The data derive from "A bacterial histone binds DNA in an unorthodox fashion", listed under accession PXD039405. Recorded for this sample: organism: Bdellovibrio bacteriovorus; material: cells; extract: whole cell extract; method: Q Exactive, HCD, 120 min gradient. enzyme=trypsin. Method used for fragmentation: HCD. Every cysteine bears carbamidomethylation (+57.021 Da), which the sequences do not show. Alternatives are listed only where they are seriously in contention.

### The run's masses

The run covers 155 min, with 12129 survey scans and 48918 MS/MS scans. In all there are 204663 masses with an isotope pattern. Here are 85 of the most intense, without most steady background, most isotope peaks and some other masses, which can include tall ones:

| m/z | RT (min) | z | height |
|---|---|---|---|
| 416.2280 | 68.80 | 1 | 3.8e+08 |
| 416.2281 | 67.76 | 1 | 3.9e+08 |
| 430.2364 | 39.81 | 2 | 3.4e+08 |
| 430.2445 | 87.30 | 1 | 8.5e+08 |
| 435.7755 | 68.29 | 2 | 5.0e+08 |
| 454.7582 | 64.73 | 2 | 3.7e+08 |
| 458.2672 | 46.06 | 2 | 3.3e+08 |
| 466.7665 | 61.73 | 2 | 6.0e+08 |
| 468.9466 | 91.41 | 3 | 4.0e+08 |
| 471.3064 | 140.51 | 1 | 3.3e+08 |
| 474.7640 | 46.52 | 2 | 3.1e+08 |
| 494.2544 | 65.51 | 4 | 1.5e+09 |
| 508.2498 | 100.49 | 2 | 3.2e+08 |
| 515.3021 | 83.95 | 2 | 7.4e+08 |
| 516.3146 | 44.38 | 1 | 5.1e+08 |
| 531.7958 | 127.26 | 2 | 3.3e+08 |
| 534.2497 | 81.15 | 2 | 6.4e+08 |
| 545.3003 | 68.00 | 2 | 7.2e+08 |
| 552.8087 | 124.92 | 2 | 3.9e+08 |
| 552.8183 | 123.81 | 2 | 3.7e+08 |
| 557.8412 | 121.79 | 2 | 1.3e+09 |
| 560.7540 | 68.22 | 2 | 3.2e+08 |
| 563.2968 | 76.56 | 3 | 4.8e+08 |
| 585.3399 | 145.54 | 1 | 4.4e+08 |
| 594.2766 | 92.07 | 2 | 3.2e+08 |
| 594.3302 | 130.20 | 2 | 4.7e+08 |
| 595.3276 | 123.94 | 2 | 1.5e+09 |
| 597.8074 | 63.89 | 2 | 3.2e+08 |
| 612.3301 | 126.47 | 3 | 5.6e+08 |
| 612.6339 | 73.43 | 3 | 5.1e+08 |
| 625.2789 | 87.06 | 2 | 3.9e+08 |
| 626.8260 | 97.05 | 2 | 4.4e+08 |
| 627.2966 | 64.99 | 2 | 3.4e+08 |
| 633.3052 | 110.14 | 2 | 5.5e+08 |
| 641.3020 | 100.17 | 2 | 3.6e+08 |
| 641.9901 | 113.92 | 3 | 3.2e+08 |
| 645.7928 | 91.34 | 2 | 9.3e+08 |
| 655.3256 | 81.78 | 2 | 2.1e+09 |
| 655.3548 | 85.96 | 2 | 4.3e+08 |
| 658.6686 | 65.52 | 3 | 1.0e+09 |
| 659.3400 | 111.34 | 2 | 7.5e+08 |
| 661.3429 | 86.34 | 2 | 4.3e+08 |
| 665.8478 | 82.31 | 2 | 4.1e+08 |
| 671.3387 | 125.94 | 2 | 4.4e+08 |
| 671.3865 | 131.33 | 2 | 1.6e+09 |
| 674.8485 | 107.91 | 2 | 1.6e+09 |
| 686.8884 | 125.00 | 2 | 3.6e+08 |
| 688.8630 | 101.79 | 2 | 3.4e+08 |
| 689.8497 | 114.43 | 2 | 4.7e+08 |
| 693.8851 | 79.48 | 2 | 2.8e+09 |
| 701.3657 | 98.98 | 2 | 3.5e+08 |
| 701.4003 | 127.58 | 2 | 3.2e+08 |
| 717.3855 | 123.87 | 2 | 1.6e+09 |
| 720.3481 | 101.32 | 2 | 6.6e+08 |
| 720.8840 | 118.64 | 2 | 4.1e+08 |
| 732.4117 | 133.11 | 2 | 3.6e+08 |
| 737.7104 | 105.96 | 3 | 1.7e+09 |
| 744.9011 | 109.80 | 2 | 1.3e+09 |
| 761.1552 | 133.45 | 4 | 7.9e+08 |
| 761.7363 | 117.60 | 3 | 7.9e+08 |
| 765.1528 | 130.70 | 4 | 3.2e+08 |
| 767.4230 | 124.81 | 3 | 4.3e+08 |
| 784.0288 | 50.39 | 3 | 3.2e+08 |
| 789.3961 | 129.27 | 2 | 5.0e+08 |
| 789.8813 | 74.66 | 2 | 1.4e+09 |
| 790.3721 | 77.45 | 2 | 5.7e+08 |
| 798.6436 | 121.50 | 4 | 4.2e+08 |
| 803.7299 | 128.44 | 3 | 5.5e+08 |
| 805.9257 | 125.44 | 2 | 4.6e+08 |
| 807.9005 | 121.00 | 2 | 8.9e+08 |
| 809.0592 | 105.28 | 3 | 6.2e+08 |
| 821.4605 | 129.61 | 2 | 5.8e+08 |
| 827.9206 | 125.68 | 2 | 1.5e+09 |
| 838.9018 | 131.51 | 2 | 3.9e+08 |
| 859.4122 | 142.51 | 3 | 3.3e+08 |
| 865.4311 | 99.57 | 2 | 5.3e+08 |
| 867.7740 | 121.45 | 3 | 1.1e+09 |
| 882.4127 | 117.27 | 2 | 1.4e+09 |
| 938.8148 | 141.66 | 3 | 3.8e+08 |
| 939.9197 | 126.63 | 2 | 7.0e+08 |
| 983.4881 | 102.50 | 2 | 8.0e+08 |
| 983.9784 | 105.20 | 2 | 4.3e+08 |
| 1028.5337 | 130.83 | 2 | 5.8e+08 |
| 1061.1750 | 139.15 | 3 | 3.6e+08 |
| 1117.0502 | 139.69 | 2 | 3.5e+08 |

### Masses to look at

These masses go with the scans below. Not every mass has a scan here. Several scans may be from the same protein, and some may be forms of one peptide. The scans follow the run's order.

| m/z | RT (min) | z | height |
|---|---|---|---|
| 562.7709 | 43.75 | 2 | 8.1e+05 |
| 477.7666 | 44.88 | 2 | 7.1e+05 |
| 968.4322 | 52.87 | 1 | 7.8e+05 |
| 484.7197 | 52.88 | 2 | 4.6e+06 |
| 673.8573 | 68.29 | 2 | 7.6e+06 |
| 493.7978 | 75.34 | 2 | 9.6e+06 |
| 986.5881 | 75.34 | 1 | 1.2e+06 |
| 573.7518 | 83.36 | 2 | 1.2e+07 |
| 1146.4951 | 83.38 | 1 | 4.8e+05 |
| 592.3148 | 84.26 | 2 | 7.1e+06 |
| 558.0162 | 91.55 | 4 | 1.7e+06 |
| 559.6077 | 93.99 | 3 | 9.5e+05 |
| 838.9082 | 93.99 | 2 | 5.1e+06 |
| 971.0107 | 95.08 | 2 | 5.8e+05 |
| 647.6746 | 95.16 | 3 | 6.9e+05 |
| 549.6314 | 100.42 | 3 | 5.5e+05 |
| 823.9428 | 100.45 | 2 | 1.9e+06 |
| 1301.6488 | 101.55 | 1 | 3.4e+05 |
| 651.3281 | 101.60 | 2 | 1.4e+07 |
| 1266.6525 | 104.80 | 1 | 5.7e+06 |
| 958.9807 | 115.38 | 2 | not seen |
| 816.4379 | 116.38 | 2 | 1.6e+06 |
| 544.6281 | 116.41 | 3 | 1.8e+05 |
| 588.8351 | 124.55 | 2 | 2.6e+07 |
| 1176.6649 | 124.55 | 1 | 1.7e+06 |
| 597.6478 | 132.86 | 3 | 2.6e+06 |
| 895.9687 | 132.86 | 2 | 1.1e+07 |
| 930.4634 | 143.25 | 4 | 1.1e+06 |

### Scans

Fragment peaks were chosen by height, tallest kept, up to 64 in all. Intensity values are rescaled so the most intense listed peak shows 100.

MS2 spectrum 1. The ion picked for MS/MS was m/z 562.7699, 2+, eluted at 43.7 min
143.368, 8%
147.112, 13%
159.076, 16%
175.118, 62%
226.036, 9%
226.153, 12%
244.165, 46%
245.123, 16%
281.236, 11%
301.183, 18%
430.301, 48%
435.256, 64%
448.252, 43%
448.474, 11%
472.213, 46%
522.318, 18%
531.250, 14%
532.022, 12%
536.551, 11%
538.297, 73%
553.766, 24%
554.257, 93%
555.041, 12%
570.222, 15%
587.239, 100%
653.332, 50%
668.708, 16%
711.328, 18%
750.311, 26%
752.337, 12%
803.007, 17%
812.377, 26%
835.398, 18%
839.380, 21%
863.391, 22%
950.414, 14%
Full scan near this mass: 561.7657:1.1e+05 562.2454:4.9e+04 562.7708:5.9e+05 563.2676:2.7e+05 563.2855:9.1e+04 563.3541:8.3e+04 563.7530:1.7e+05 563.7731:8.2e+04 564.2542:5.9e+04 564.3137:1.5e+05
Fragment annotation: 175.12 -> y1+ | 538.30 -> y4+ | 653.33 -> y5+ | 839.38 -> y7+ | 472.21 -> b4+ | 587.24 -> b5+ | 750.31 -> b6+ | 863.39 -> b7+ | 950.41 -> b8+ | 245.12 -> y2-NH3+ | 570.22 -> b5-NH3+ | 553.77 -> precursor-H2O++ | 554.26 -> precursor-NH3++
Proposed sequence: READDYISR (high)
From: Pseudouridylate synthase (rsuA2, Q6MLP0)

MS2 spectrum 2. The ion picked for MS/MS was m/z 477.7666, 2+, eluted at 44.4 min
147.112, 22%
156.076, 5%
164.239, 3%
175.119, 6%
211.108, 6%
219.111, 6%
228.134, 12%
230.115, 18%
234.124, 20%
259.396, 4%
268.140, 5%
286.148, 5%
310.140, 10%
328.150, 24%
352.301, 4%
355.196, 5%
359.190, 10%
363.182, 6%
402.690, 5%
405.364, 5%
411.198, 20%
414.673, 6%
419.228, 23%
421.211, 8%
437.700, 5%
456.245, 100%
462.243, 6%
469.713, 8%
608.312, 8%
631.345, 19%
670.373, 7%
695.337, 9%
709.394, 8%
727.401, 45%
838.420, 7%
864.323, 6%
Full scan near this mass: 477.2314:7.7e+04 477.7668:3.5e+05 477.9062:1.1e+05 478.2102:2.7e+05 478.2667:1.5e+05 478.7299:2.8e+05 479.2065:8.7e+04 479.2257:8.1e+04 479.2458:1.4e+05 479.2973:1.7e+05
Fragment annotation: 147.11 -> y1+ | 359.19 -> y3+ | 456.25 -> y4+ | 670.37 -> y6+ | 727.40 -> y7+ | 228.13 -> b2+ | 709.39 -> y7-H2O+ | 355.20 -> y7-H2O++ | 838.42 -> y8-NH3+ | 419.23 -> y8-H2O++ | 211.11 -> b2-NH3+ | 310.14 -> PPD internal
Proposed sequence: VQGTLPPDK (high)
From: Pseudouridylate synthase (rsuA2, Q6MLP0)

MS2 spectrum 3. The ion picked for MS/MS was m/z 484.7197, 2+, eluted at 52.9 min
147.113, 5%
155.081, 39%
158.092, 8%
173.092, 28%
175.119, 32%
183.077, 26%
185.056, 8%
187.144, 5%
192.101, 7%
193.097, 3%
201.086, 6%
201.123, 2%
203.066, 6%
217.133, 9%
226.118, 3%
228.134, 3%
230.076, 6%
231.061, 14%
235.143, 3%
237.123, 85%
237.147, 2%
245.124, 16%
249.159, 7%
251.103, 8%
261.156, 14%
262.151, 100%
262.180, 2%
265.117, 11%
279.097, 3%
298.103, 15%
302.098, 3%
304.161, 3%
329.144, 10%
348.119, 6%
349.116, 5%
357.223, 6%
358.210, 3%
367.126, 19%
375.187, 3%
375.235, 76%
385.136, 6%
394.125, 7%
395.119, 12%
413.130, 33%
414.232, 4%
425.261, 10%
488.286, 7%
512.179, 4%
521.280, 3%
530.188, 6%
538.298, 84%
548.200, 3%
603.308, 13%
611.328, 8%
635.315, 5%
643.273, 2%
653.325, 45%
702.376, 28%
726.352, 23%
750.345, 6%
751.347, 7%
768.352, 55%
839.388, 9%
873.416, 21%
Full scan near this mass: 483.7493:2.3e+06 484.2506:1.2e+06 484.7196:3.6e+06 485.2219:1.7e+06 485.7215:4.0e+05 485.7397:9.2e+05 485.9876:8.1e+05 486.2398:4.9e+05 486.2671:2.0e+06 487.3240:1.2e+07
Compared with scan 1, the neutral mass is about 156.10 Da lighter. Shared peaks include that scan's y1+, y4+, y5+ and y7+.
Fragment annotation: 175.12 -> y1+ | 262.15 -> y2+ | 375.24 -> y3+ | 538.30 -> y4+ | 653.33 -> y5+ | 768.35 -> y6+ | 839.39 -> y7+ | 201.09 -> b2+ | 158.09 -> y1-NH3+ | 245.12 -> y2-NH3+ | 357.22 -> y3-H2O+ | 358.21 -> y3-NH3+ | 635.32 -> y5-H2O+ | 750.35 -> y6-H2O+ | 183.08 -> b2-H2O+ | 298.10 -> b3-H2O+ | 413.13 -> b4-H2O+ | 173.09 -> a2+ | 201.12 -> IS internal | 203.07 -> DD-CO internal | 231.06 -> DD internal | 251.10 -> DY-CO internal | 279.10 -> DY internal | 302.10 -> ADD internal | 394.13 -> DDY internal
Proposed sequence: EADDYISR (high)
From: Pseudouridylate synthase (rsuA2, Q6MLP0)

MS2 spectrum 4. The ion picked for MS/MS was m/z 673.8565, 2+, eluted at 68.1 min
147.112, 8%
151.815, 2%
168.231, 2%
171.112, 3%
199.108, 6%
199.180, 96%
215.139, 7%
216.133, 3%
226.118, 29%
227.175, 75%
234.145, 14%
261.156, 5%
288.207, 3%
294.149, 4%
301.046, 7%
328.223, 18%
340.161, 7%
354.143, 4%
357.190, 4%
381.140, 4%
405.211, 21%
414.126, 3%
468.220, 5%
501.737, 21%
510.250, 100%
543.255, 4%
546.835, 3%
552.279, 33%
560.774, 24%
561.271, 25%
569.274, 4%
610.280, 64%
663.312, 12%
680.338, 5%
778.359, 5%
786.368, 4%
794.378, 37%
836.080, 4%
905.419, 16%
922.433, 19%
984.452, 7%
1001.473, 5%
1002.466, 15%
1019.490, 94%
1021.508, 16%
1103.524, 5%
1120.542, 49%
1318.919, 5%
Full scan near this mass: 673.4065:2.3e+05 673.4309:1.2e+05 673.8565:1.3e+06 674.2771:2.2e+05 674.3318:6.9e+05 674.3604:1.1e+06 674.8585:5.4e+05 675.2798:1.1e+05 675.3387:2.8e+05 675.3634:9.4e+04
Fragment annotation: 147.11 -> y1+ | 234.15 -> y2+ | 405.21 -> y4+ | 552.28 -> y5+ | 680.34 -> y6+ | 794.38 -> y7+ | 922.43 -> y8+ | 1019.49 -> y9+ | 510.25 -> y9++ | 1120.54 -> y10+ | 560.77 -> y10++ | 227.18 -> b2+ | 328.22 -> b3+ | 216.13 -> y2-H2O+ | 663.31 -> y6-NH3+ | 905.42 -> y8-NH3+ | 1001.47 -> y9-H2O+ | 1002.47 -> y9-NH3+ | 501.74 -> y9-NH3++ | 1103.52 -> y10-NH3+ | 199.18 -> a2+ | 171.11 -> TP-CO internal | 199.11 -> TP internal | 215.14 -> IT internal | 226.12 -> PQ internal | 340.16 -> PQN internal | 468.22 -> PQNQ internal | 561.27 -> y10++ 13C
Proposed sequence: LITPQNQFGNSK (high)
From: Pseudouridylate synthase (rsuA2, Q6MLP0)

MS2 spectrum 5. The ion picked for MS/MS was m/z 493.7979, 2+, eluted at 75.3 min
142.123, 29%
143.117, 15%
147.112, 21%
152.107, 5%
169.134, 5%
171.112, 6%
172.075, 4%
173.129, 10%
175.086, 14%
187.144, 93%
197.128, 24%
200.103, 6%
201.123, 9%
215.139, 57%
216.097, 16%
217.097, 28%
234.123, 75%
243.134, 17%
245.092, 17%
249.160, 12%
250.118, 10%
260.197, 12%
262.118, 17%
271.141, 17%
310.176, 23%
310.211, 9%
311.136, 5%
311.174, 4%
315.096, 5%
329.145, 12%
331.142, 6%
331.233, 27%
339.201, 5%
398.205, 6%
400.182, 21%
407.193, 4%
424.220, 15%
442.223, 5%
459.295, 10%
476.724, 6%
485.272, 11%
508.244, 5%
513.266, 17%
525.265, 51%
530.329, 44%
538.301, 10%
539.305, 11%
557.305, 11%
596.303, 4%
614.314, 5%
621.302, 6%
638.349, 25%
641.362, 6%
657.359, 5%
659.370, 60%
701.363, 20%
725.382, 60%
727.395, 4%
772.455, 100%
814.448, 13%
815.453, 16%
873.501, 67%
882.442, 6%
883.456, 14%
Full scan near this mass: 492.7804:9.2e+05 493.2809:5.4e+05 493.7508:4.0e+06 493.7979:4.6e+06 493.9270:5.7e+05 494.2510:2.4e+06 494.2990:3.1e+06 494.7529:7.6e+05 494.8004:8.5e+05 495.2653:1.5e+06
Fragment annotation: 147.11 -> y1+ | 260.20 -> y2+ | 331.23 -> y3+ | 459.30 -> y4+ | 530.33 -> y5+ | 659.37 -> y6+ | 772.46 -> y7+ | 873.50 -> y8+ | 215.14 -> b2+ | 727.40 -> b7+ | 641.36 -> y6-H2O+ | 197.13 -> b2-H2O+ | 310.21 -> b3-H2O+ | 638.35 -> b6-H2O+ | 187.14 -> a2+ | 200.10 -> AQ internal | 243.13 -> LE internal | 271.14 -> AQA internal | 311.14 -> EAQ-H2O internal | 329.15 -> EAQ internal | 400.18 -> EAQA internal
Proposed sequence: ITLEAQALK (high)
From: Pseudouridylate synthase (rsuA2, Q6MLP0)

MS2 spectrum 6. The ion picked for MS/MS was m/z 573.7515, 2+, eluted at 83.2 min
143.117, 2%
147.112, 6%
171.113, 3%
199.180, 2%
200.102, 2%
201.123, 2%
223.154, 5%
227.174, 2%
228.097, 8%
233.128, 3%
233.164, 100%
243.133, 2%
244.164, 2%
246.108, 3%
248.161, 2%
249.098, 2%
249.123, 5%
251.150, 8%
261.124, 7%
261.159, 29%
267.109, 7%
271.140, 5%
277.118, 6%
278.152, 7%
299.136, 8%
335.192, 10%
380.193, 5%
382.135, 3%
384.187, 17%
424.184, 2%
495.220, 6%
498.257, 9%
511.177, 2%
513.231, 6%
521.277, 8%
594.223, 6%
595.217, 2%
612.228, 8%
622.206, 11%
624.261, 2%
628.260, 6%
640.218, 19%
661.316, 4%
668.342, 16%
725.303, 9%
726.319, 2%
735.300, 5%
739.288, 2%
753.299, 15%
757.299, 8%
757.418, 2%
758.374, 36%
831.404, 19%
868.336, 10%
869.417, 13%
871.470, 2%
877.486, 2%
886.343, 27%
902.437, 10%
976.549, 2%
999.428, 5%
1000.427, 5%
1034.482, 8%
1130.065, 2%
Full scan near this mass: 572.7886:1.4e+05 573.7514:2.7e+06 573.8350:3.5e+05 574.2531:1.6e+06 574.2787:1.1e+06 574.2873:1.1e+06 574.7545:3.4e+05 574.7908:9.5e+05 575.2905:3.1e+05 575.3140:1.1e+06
Fragment annotation: 384.19 -> y3+ | 513.23 -> y4+ | 628.26 -> y5+ | 757.30 -> y6+ | 886.34 -> y7+ | 999.43 -> y8+ | 261.16 -> b2+ | 495.22 -> y4-H2O+ | 739.29 -> y6-H2O+ | 868.34 -> y7-H2O+ | 233.16 -> a2+ | 380.19 -> EHL internal | 382.14 -> DEH internal | 511.18 -> EDEH internal | 1000.43 -> y8+ 13C
Proposed sequence: FLEEDEHLD (high)
From: Pseudouridylate synthase (rsuA2, Q6MLP0)
Looks chimeric with: SGTAYFGSVMK (2+, m/z 574.28): 147.11 -> y1+ | 246.11 -> b3+ | 278.15 -> y2+ | 521.28 -> y5+ | 668.34 -> y6+ | 831.40 -> y7+

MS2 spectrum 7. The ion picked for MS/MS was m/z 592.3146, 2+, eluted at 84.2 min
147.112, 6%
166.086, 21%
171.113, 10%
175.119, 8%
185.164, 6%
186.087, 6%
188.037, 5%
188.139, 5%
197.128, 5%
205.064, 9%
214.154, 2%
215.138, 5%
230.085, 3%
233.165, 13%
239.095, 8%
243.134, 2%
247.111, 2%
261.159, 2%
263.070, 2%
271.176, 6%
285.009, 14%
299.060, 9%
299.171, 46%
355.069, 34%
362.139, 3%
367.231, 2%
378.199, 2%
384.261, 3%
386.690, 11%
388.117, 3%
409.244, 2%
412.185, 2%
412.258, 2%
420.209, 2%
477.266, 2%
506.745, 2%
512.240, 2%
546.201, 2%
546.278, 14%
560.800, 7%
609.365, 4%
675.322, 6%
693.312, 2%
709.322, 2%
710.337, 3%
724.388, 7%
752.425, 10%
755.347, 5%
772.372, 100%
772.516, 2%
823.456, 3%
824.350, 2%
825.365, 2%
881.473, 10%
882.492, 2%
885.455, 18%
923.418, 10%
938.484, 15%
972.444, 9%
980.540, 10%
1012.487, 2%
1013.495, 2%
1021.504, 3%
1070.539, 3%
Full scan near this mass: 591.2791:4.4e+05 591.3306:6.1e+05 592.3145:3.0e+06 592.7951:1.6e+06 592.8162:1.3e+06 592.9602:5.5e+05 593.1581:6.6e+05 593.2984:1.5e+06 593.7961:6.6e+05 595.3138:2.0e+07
Fragment annotation: 175.12 -> y1+ | 546.28 -> y4+ | 675.32 -> y5+ | 772.37 -> y6+ | 386.69 -> y6++ | 885.46 -> y7+ | 1070.54 -> y9+ | 171.11 -> b2+ | 299.17 -> b3+ | 412.26 -> b4+ | 755.35 -> y6-NH3+ | 271.18 -> a3+ | 384.26 -> a4+ | 186.09 -> GQ internal | 412.19 -> PEGQ internal
Proposed sequence: LGQLPEGQWR (high)
From: Pseudouridylate synthase (rsuA2, Q6MLP0)

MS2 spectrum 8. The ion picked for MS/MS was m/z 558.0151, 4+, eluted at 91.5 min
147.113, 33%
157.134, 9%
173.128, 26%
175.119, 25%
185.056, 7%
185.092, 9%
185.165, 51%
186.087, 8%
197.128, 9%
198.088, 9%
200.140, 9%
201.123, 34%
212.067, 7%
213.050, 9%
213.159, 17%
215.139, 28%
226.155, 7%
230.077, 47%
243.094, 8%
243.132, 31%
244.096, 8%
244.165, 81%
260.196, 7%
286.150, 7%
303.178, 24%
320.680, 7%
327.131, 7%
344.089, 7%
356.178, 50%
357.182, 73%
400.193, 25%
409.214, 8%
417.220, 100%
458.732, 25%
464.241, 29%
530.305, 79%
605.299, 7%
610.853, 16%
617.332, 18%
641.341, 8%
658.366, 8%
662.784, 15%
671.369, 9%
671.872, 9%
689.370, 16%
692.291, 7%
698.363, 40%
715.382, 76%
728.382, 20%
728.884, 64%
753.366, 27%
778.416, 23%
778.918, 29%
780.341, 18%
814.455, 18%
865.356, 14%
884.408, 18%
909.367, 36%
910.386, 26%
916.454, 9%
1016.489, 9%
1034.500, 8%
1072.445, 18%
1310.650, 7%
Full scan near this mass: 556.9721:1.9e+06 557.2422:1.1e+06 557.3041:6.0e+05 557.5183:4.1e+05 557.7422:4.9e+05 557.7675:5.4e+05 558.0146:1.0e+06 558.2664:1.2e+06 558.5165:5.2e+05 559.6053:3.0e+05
Fragment annotation: nothing assigned
Proposed sequence: not identified

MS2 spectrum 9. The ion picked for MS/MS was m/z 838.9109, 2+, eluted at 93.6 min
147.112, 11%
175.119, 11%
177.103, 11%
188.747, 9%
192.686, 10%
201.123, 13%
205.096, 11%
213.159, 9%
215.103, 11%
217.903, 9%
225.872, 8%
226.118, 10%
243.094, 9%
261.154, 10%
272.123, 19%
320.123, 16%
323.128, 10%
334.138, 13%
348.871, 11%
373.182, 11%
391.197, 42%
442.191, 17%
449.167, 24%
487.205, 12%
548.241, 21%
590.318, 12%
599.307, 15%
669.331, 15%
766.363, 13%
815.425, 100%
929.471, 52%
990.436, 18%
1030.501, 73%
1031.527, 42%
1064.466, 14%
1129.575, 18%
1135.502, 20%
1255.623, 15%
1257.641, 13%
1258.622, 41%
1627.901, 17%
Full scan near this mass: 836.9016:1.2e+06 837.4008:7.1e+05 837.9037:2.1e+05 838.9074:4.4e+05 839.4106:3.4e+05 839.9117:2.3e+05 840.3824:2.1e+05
Fragment annotation: 147.11 -> y1+ | 261.15 -> y2+ | 590.32 -> y5+ | 815.43 -> y7+ | 929.47 -> y8+ | 1030.50 -> y9+ | 1129.58 -> y10+ | 1258.62 -> y11+ | 215.10 -> b2+ | 272.12 -> b3+ | 548.24 -> b5+ | 177.10 -> GF-CO internal | 201.12 -> VT internal | 205.10 -> GF internal | 226.12 -> PQ internal | 320.12 -> DGF internal | 334.14 -> GFE internal | 442.19 -> PQTD internal | 449.17 -> DGFE internal
Proposed sequence: VDGFEVTNPQTDLNK (high)
From: Similar to amino acid ABC transporter, ATP-binding protein (glnQ, Q6MPM5)

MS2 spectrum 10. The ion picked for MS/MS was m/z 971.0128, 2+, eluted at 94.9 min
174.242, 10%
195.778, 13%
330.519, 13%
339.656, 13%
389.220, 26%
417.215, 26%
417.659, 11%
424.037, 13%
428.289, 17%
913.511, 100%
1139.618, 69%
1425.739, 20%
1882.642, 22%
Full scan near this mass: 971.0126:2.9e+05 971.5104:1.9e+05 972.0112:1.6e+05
Fragment annotation: 428.29 -> y4+ | 913.51 -> y8+ | 1139.62 -> y10+ | 1425.74 -> y13+ | 417.22 -> b4+ | 389.22 -> a4+
Proposed sequence: PVGYVSAQPEPPYQPAIK (fairly high)
From: Pseudouridylate synthase (rsuA2, Q6MLP0)

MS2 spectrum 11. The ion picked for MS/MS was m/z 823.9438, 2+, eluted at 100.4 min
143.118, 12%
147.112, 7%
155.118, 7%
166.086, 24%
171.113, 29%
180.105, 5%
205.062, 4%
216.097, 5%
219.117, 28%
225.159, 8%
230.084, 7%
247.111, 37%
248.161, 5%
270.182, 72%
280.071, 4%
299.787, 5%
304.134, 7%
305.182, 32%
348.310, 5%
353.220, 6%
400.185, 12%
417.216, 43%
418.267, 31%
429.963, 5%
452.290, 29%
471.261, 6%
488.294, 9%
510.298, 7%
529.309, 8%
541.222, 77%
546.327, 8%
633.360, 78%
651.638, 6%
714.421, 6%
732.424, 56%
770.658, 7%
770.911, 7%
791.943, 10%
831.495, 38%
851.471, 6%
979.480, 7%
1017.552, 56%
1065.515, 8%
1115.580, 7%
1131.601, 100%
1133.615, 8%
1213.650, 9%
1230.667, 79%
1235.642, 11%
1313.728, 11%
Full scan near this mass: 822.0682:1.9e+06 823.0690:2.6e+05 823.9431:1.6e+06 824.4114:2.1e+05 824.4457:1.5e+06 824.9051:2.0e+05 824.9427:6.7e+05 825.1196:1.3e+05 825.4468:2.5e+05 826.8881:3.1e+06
Fragment annotation: 147.11 -> y1+ | 248.16 -> y2+ | 305.18 -> y3+ | 418.27 -> y4+ | 546.33 -> y5+ | 633.36 -> y6+ | 732.42 -> y7+ | 831.50 -> y8+ | 1017.55 -> y10+ | 1131.60 -> y11+ | 1230.67 -> y12+ | 171.11 -> b2+ | 270.18 -> b3+ | 417.22 -> b4+ | 714.42 -> y7-H2O+ | 1213.65 -> y12-NH3+ | 353.22 -> b4-CH4SO+ | 452.29 -> b5-CH4SO+ | 143.12 -> a2+ | 791.94 -> precursor-CH4SO++ | 216.10 -> SQ internal | 219.12 -> VM(+15.99)-CO internal | 247.11 -> VM(+15.99) internal | 400.19 -> VNGE internal
Proposed sequence: GLVM(+15.99)VNGEVVSQLGTK (high)
From: Pseudouridylate synthase (rsuA2, Q6MLP0)

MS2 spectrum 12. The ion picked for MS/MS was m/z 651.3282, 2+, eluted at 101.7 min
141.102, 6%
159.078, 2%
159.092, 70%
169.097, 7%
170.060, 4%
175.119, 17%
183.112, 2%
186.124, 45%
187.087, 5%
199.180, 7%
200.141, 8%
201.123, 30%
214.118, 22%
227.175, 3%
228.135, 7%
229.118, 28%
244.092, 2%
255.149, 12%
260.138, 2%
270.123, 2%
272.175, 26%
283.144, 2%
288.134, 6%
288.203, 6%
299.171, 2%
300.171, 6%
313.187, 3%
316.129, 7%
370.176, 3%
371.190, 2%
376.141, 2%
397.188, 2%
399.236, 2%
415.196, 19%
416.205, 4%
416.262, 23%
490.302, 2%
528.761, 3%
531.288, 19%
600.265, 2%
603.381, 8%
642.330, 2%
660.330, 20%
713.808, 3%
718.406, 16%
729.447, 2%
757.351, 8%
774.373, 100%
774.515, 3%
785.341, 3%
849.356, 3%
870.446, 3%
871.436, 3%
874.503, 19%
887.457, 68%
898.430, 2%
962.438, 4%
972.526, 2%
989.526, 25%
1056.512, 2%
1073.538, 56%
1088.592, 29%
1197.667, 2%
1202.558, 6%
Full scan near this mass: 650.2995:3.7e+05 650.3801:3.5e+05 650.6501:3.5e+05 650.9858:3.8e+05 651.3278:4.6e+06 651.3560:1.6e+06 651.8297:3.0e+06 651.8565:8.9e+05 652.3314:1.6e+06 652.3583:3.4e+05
Fragment annotation: 175.12 -> y1+ | 288.20 -> y2+ | 416.26 -> y3+ | 531.29 -> y4+ | 660.33 -> y5+ | 774.37 -> y6+ | 887.46 -> y7+ | 1073.54 -> y8+ | 229.12 -> b2+ | 415.20 -> b3+ | 642.33 -> b5+ | 399.24 -> y3-NH3+ | 757.35 -> y6-NH3+ | 1056.51 -> y8-NH3+ | 528.76 -> y8-NH3++ | 397.19 -> b3-H2O+ | 201.12 -> a2+ | 200.14 -> LN-CO internal | 228.14 -> LN internal | 244.09 -> NE internal | 272.18 -> WL-CO internal | 288.13 -> EW-CO internal | 300.17 -> WL internal | 316.13 -> EW internal | 159.09 -> imm W
Proposed sequence: VEWLNEDQLR (fairly high); alternatively VEWINEDQLR (very low)
These differ only by I and L, which have the same mass.
From: Pseudouridylate synthase (rsuA2, Q6MLP0)
Looks chimeric with: NVVDGVDITTIR (2+, m/z 651.36): 214.12 -> b2+ | 313.19 -> b3+ | 603.38 -> y5+ | 718.41 -> y6+ | 874.50 -> y8+ | 989.53 -> y9+ | 1088.59 -> y10+

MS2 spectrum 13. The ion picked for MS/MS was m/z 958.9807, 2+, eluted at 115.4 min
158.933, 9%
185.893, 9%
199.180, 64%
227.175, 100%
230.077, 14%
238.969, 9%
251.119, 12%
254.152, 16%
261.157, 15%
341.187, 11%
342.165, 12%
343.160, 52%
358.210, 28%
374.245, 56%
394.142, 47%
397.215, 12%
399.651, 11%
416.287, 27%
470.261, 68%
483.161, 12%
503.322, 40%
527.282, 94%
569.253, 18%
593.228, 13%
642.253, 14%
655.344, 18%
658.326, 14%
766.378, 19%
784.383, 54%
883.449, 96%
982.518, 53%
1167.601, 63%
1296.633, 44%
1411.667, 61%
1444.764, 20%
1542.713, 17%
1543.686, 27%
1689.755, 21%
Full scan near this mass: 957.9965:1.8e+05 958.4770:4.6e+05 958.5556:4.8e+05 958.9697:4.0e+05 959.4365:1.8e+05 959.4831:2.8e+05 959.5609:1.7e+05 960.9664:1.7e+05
Fragment annotation: 470.26 -> y4+ | 527.28 -> y5+ | 655.34 -> y6+ | 784.38 -> y7+ | 883.45 -> y8+ | 982.52 -> y9+ | 1167.60 -> y11+ | 1296.63 -> y12+ | 1411.67 -> y13+ | 1542.71 -> y14+ | 227.18 -> b2+ | 374.25 -> b3+ | 766.38 -> y7-H2O+ | 199.18 -> a2+ | 394.14 -> FMD internal
Proposed sequence: ILFMDEGQVVEQGPPEK selected as M+1 (high)
From: Similar to amino acid ABC transporter, ATP-binding protein (glnQ, Q6MPM5)

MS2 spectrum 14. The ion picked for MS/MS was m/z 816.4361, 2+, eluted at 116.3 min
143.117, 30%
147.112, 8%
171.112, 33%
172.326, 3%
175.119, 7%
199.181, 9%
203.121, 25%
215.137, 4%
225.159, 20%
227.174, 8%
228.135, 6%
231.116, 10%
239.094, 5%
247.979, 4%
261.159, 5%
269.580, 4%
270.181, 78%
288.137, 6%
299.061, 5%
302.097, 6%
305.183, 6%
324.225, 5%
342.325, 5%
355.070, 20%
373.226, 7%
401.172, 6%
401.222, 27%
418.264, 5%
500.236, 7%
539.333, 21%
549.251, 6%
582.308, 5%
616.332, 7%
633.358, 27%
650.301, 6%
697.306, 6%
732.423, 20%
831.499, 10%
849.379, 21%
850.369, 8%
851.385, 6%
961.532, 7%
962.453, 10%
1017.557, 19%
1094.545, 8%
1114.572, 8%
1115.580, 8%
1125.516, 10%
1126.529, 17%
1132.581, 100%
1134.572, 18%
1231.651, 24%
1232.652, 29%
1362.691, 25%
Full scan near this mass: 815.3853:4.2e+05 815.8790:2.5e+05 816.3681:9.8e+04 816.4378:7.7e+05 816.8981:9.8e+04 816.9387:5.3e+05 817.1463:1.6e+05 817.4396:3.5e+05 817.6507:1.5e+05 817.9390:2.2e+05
Compared with scan 11, this peptide measures about 15.02 Da lighter. Shared peaks include that scan's b3+, y1+, y3+, y4+, y6+, y7+, y8+ and y10+.
Fragment annotation: 147.11 -> y1+ | 305.18 -> y3+ | 418.26 -> y4+ | 633.36 -> y6+ | 732.42 -> y7+ | 831.50 -> y8+ | 1017.56 -> y10+ | 1132.58 -> y11+ | 1231.65 -> y12+ | 616.33 -> y12++ | 1362.69 -> y13+ | 171.11 -> b2+ | 270.18 -> b3+ | 401.22 -> b4+ | 1114.57 -> y11-H2O+ | 143.12 -> a2+ | 373.23 -> a4+ | 203.12 -> VM-CO internal | 231.12 -> VM internal | 302.10 -> N(+0.98)GE internal | 1115.58 -> y11-H2O+ 13C | 1232.65 -> y12+ 13C
Proposed sequence: GLVMVN(+0.98)GEVVSQLGTK (high)
From: Pseudouridylate synthase (rsuA2, Q6MLP0)

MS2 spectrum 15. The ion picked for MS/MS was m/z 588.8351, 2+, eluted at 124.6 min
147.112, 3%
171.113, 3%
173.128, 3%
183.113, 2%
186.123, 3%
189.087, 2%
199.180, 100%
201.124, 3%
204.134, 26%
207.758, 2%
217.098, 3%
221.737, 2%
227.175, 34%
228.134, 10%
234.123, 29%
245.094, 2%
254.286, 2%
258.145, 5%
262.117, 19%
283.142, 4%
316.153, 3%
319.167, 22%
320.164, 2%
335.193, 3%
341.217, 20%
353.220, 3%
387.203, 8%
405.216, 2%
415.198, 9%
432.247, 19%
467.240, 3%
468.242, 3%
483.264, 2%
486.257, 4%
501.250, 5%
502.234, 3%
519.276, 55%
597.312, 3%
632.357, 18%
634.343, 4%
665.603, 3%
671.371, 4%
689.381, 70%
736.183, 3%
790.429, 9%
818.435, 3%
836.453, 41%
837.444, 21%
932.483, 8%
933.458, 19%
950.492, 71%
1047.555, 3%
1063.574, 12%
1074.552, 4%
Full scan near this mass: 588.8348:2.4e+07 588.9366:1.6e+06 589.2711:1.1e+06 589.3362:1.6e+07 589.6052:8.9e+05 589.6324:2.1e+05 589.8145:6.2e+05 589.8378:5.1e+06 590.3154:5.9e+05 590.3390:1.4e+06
Fragment annotation: 147.11 -> y1+ | 204.13 -> y2+ | 432.25 -> y4+ | 519.28 -> y5+ | 632.36 -> y6+ | 689.38 -> y7+ | 836.45 -> y8+ | 950.49 -> y9+ | 1063.57 -> y10+ | 227.18 -> b2+ | 341.22 -> b3+ | 186.12 -> y2-H2O+ | 671.37 -> y7-H2O+ | 818.44 -> y8-H2O+ | 932.48 -> y9-H2O+ | 933.46 -> y9-NH3+ | 467.24 -> y9-NH3++ | 199.18 -> a2+ | 171.11 -> GL internal | 173.13 -> LS-CO internal | 183.11 -> LS-H2O internal | 201.12 -> LS internal | 228.13 -> LN internal | 234.12 -> NF-CO internal | 258.15 -> GLS internal | 262.12 -> NF internal
Proposed sequence: LLNFGLSLDGK (high)
From: Pseudouridylate synthase (rsuA2, Q6MLP0)

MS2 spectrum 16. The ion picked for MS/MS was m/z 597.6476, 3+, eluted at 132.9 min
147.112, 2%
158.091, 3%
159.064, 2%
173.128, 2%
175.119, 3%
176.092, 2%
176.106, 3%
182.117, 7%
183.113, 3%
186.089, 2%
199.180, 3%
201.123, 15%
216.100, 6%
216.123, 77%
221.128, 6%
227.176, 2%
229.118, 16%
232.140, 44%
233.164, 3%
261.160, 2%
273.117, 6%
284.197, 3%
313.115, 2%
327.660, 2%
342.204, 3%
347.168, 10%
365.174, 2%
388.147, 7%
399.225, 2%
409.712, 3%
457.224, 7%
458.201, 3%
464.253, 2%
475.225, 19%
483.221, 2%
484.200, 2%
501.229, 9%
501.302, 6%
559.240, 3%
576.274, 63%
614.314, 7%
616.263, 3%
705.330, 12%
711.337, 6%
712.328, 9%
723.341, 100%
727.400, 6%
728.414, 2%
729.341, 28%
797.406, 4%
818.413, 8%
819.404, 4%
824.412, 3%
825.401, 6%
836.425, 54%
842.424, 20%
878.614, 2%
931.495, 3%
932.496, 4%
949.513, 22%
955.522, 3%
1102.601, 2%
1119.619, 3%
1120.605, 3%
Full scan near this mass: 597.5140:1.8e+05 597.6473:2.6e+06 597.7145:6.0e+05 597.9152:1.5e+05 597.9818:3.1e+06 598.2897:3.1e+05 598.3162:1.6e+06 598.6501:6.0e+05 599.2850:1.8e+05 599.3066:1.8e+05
Fragment annotation: 175.12 -> y1+ | 232.14 -> y2+ | 347.17 -> y3+ | 475.23 -> y4+ | 576.27 -> y5+ | 723.34 -> y6+ | 836.43 -> y7+ | 949.51 -> y8+ | 1119.62 -> y10+ | 229.12 -> b2+ | 342.20 -> b3+ | 457.22 -> b4+ | 729.34 -> b7+ | 842.42 -> b8+ | 158.09 -> y1-NH3+ | 458.20 -> y4-NH3+ | 559.24 -> y5-NH3+ | 705.33 -> y6-H2O+ | 818.41 -> y7-H2O+ | 819.40 -> y7-NH3+ | 409.71 -> y7-H2O++ | 931.50 -> y8-H2O+ | 711.34 -> b7-H2O+ | 824.41 -> b8-H2O+ | 825.40 -> b8-NH3+ | 201.12 -> a2+ | 186.09 -> QG internal | 199.18 -> LL-CO internal | 216.10 -> SQ internal | 227.18 -> LL internal | 233.16 -> LF-CO internal | 261.16 -> LF internal | 273.12 -> SQG internal | 284.20 -> GLL internal | 388.15 -> DSQG internal
Proposed sequence: LDIDSQGLLLFTQDGR (high)
From: Pseudouridylate synthase (rsuA2, Q6MLP0)

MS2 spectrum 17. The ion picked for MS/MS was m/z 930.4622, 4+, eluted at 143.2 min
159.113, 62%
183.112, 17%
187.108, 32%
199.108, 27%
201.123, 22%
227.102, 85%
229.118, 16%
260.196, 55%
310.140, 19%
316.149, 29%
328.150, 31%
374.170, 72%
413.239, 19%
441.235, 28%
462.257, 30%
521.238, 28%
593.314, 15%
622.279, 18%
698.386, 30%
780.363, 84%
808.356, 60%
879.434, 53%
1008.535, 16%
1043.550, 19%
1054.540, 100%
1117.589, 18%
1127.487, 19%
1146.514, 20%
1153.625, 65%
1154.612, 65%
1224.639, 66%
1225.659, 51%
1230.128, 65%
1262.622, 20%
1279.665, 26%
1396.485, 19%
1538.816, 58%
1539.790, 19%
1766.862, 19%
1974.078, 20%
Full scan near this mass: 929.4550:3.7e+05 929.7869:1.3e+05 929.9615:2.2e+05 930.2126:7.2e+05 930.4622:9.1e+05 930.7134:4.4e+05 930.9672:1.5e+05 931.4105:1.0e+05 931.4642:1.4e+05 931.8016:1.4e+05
Fragment annotation: nothing assigned
Proposed sequence: no peptide assigned

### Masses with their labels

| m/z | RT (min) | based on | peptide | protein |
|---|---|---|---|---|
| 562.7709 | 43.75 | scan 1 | READDYISR | rsuA2 |
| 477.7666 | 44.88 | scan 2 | VQGTLPPDK | rsuA2 |
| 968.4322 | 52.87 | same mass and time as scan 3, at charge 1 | EADDYISR | rsuA2 |
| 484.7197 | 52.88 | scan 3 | EADDYISR | rsuA2 |
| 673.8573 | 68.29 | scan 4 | LITPQNQFGNSK | rsuA2 |
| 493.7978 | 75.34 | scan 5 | ITLEAQALK | rsuA2 |
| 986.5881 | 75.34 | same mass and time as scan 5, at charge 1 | ITLEAQALK | rsuA2 |
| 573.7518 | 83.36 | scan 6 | FLEEDEHLD | rsuA2 |
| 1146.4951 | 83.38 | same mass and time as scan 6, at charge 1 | FLEEDEHLD | rsuA2 |
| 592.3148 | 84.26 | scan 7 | LGQLPEGQWR | rsuA2 |
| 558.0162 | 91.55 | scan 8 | unlabelled | - |
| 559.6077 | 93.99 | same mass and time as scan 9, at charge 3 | VDGFEVTNPQTDLNK | glnQ |
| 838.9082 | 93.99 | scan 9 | VDGFEVTNPQTDLNK | glnQ |
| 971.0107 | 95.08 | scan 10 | PVGYVSAQPEPPYQPAIK | rsuA2 |
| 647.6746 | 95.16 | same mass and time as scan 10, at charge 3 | PVGYVSAQPEPPYQPAIK | rsuA2 |
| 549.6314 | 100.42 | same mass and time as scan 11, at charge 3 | GLVM(+15.99)VNGEVVSQLGTK | rsuA2 |
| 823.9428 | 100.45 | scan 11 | GLVM(+15.99)VNGEVVSQLGTK | rsuA2 |
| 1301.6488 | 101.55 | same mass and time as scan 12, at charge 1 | VEWLNEDQLR | rsuA2 |
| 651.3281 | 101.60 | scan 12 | VEWLNEDQLR | rsuA2 |
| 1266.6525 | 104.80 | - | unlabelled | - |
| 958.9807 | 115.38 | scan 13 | ILFMDEGQVVEQGPPEK selected as M+1 | glnQ |
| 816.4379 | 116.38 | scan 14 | GLVMVN(+0.98)GEVVSQLGTK | rsuA2 |
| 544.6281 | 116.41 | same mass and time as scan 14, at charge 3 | GLVMVN(+0.98)GEVVSQLGTK | rsuA2 |
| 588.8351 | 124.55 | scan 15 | LLNFGLSLDGK | rsuA2 |
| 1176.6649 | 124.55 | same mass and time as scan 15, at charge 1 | LLNFGLSLDGK | rsuA2 |
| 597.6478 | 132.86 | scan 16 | LDIDSQGLLLFTQDGR | rsuA2 |
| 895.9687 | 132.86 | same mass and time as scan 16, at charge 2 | LDIDSQGLLLFTQDGR | rsuA2 |
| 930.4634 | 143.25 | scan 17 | unlabelled | - |

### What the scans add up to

- Scans 1, 2, 3, 4, 5, 6, 7, 10, 11, 12, 14, 15 and 16: 12 peptides of Pseudouridylate synthase (rsuA2, Q6MLP0). These scans cover residues 22-46, 53-61, 74-103, 120-135, 155-163, 166-176, 183-192 and 227-245 of its 245 residues.
- Scans 9 and 13: 2 peptides of Similar to amino acid ABC transporter, ATP-binding protein (glnQ, Q6MPM5). These scans cover residues 60-74 and 206-222 of its 247 residues.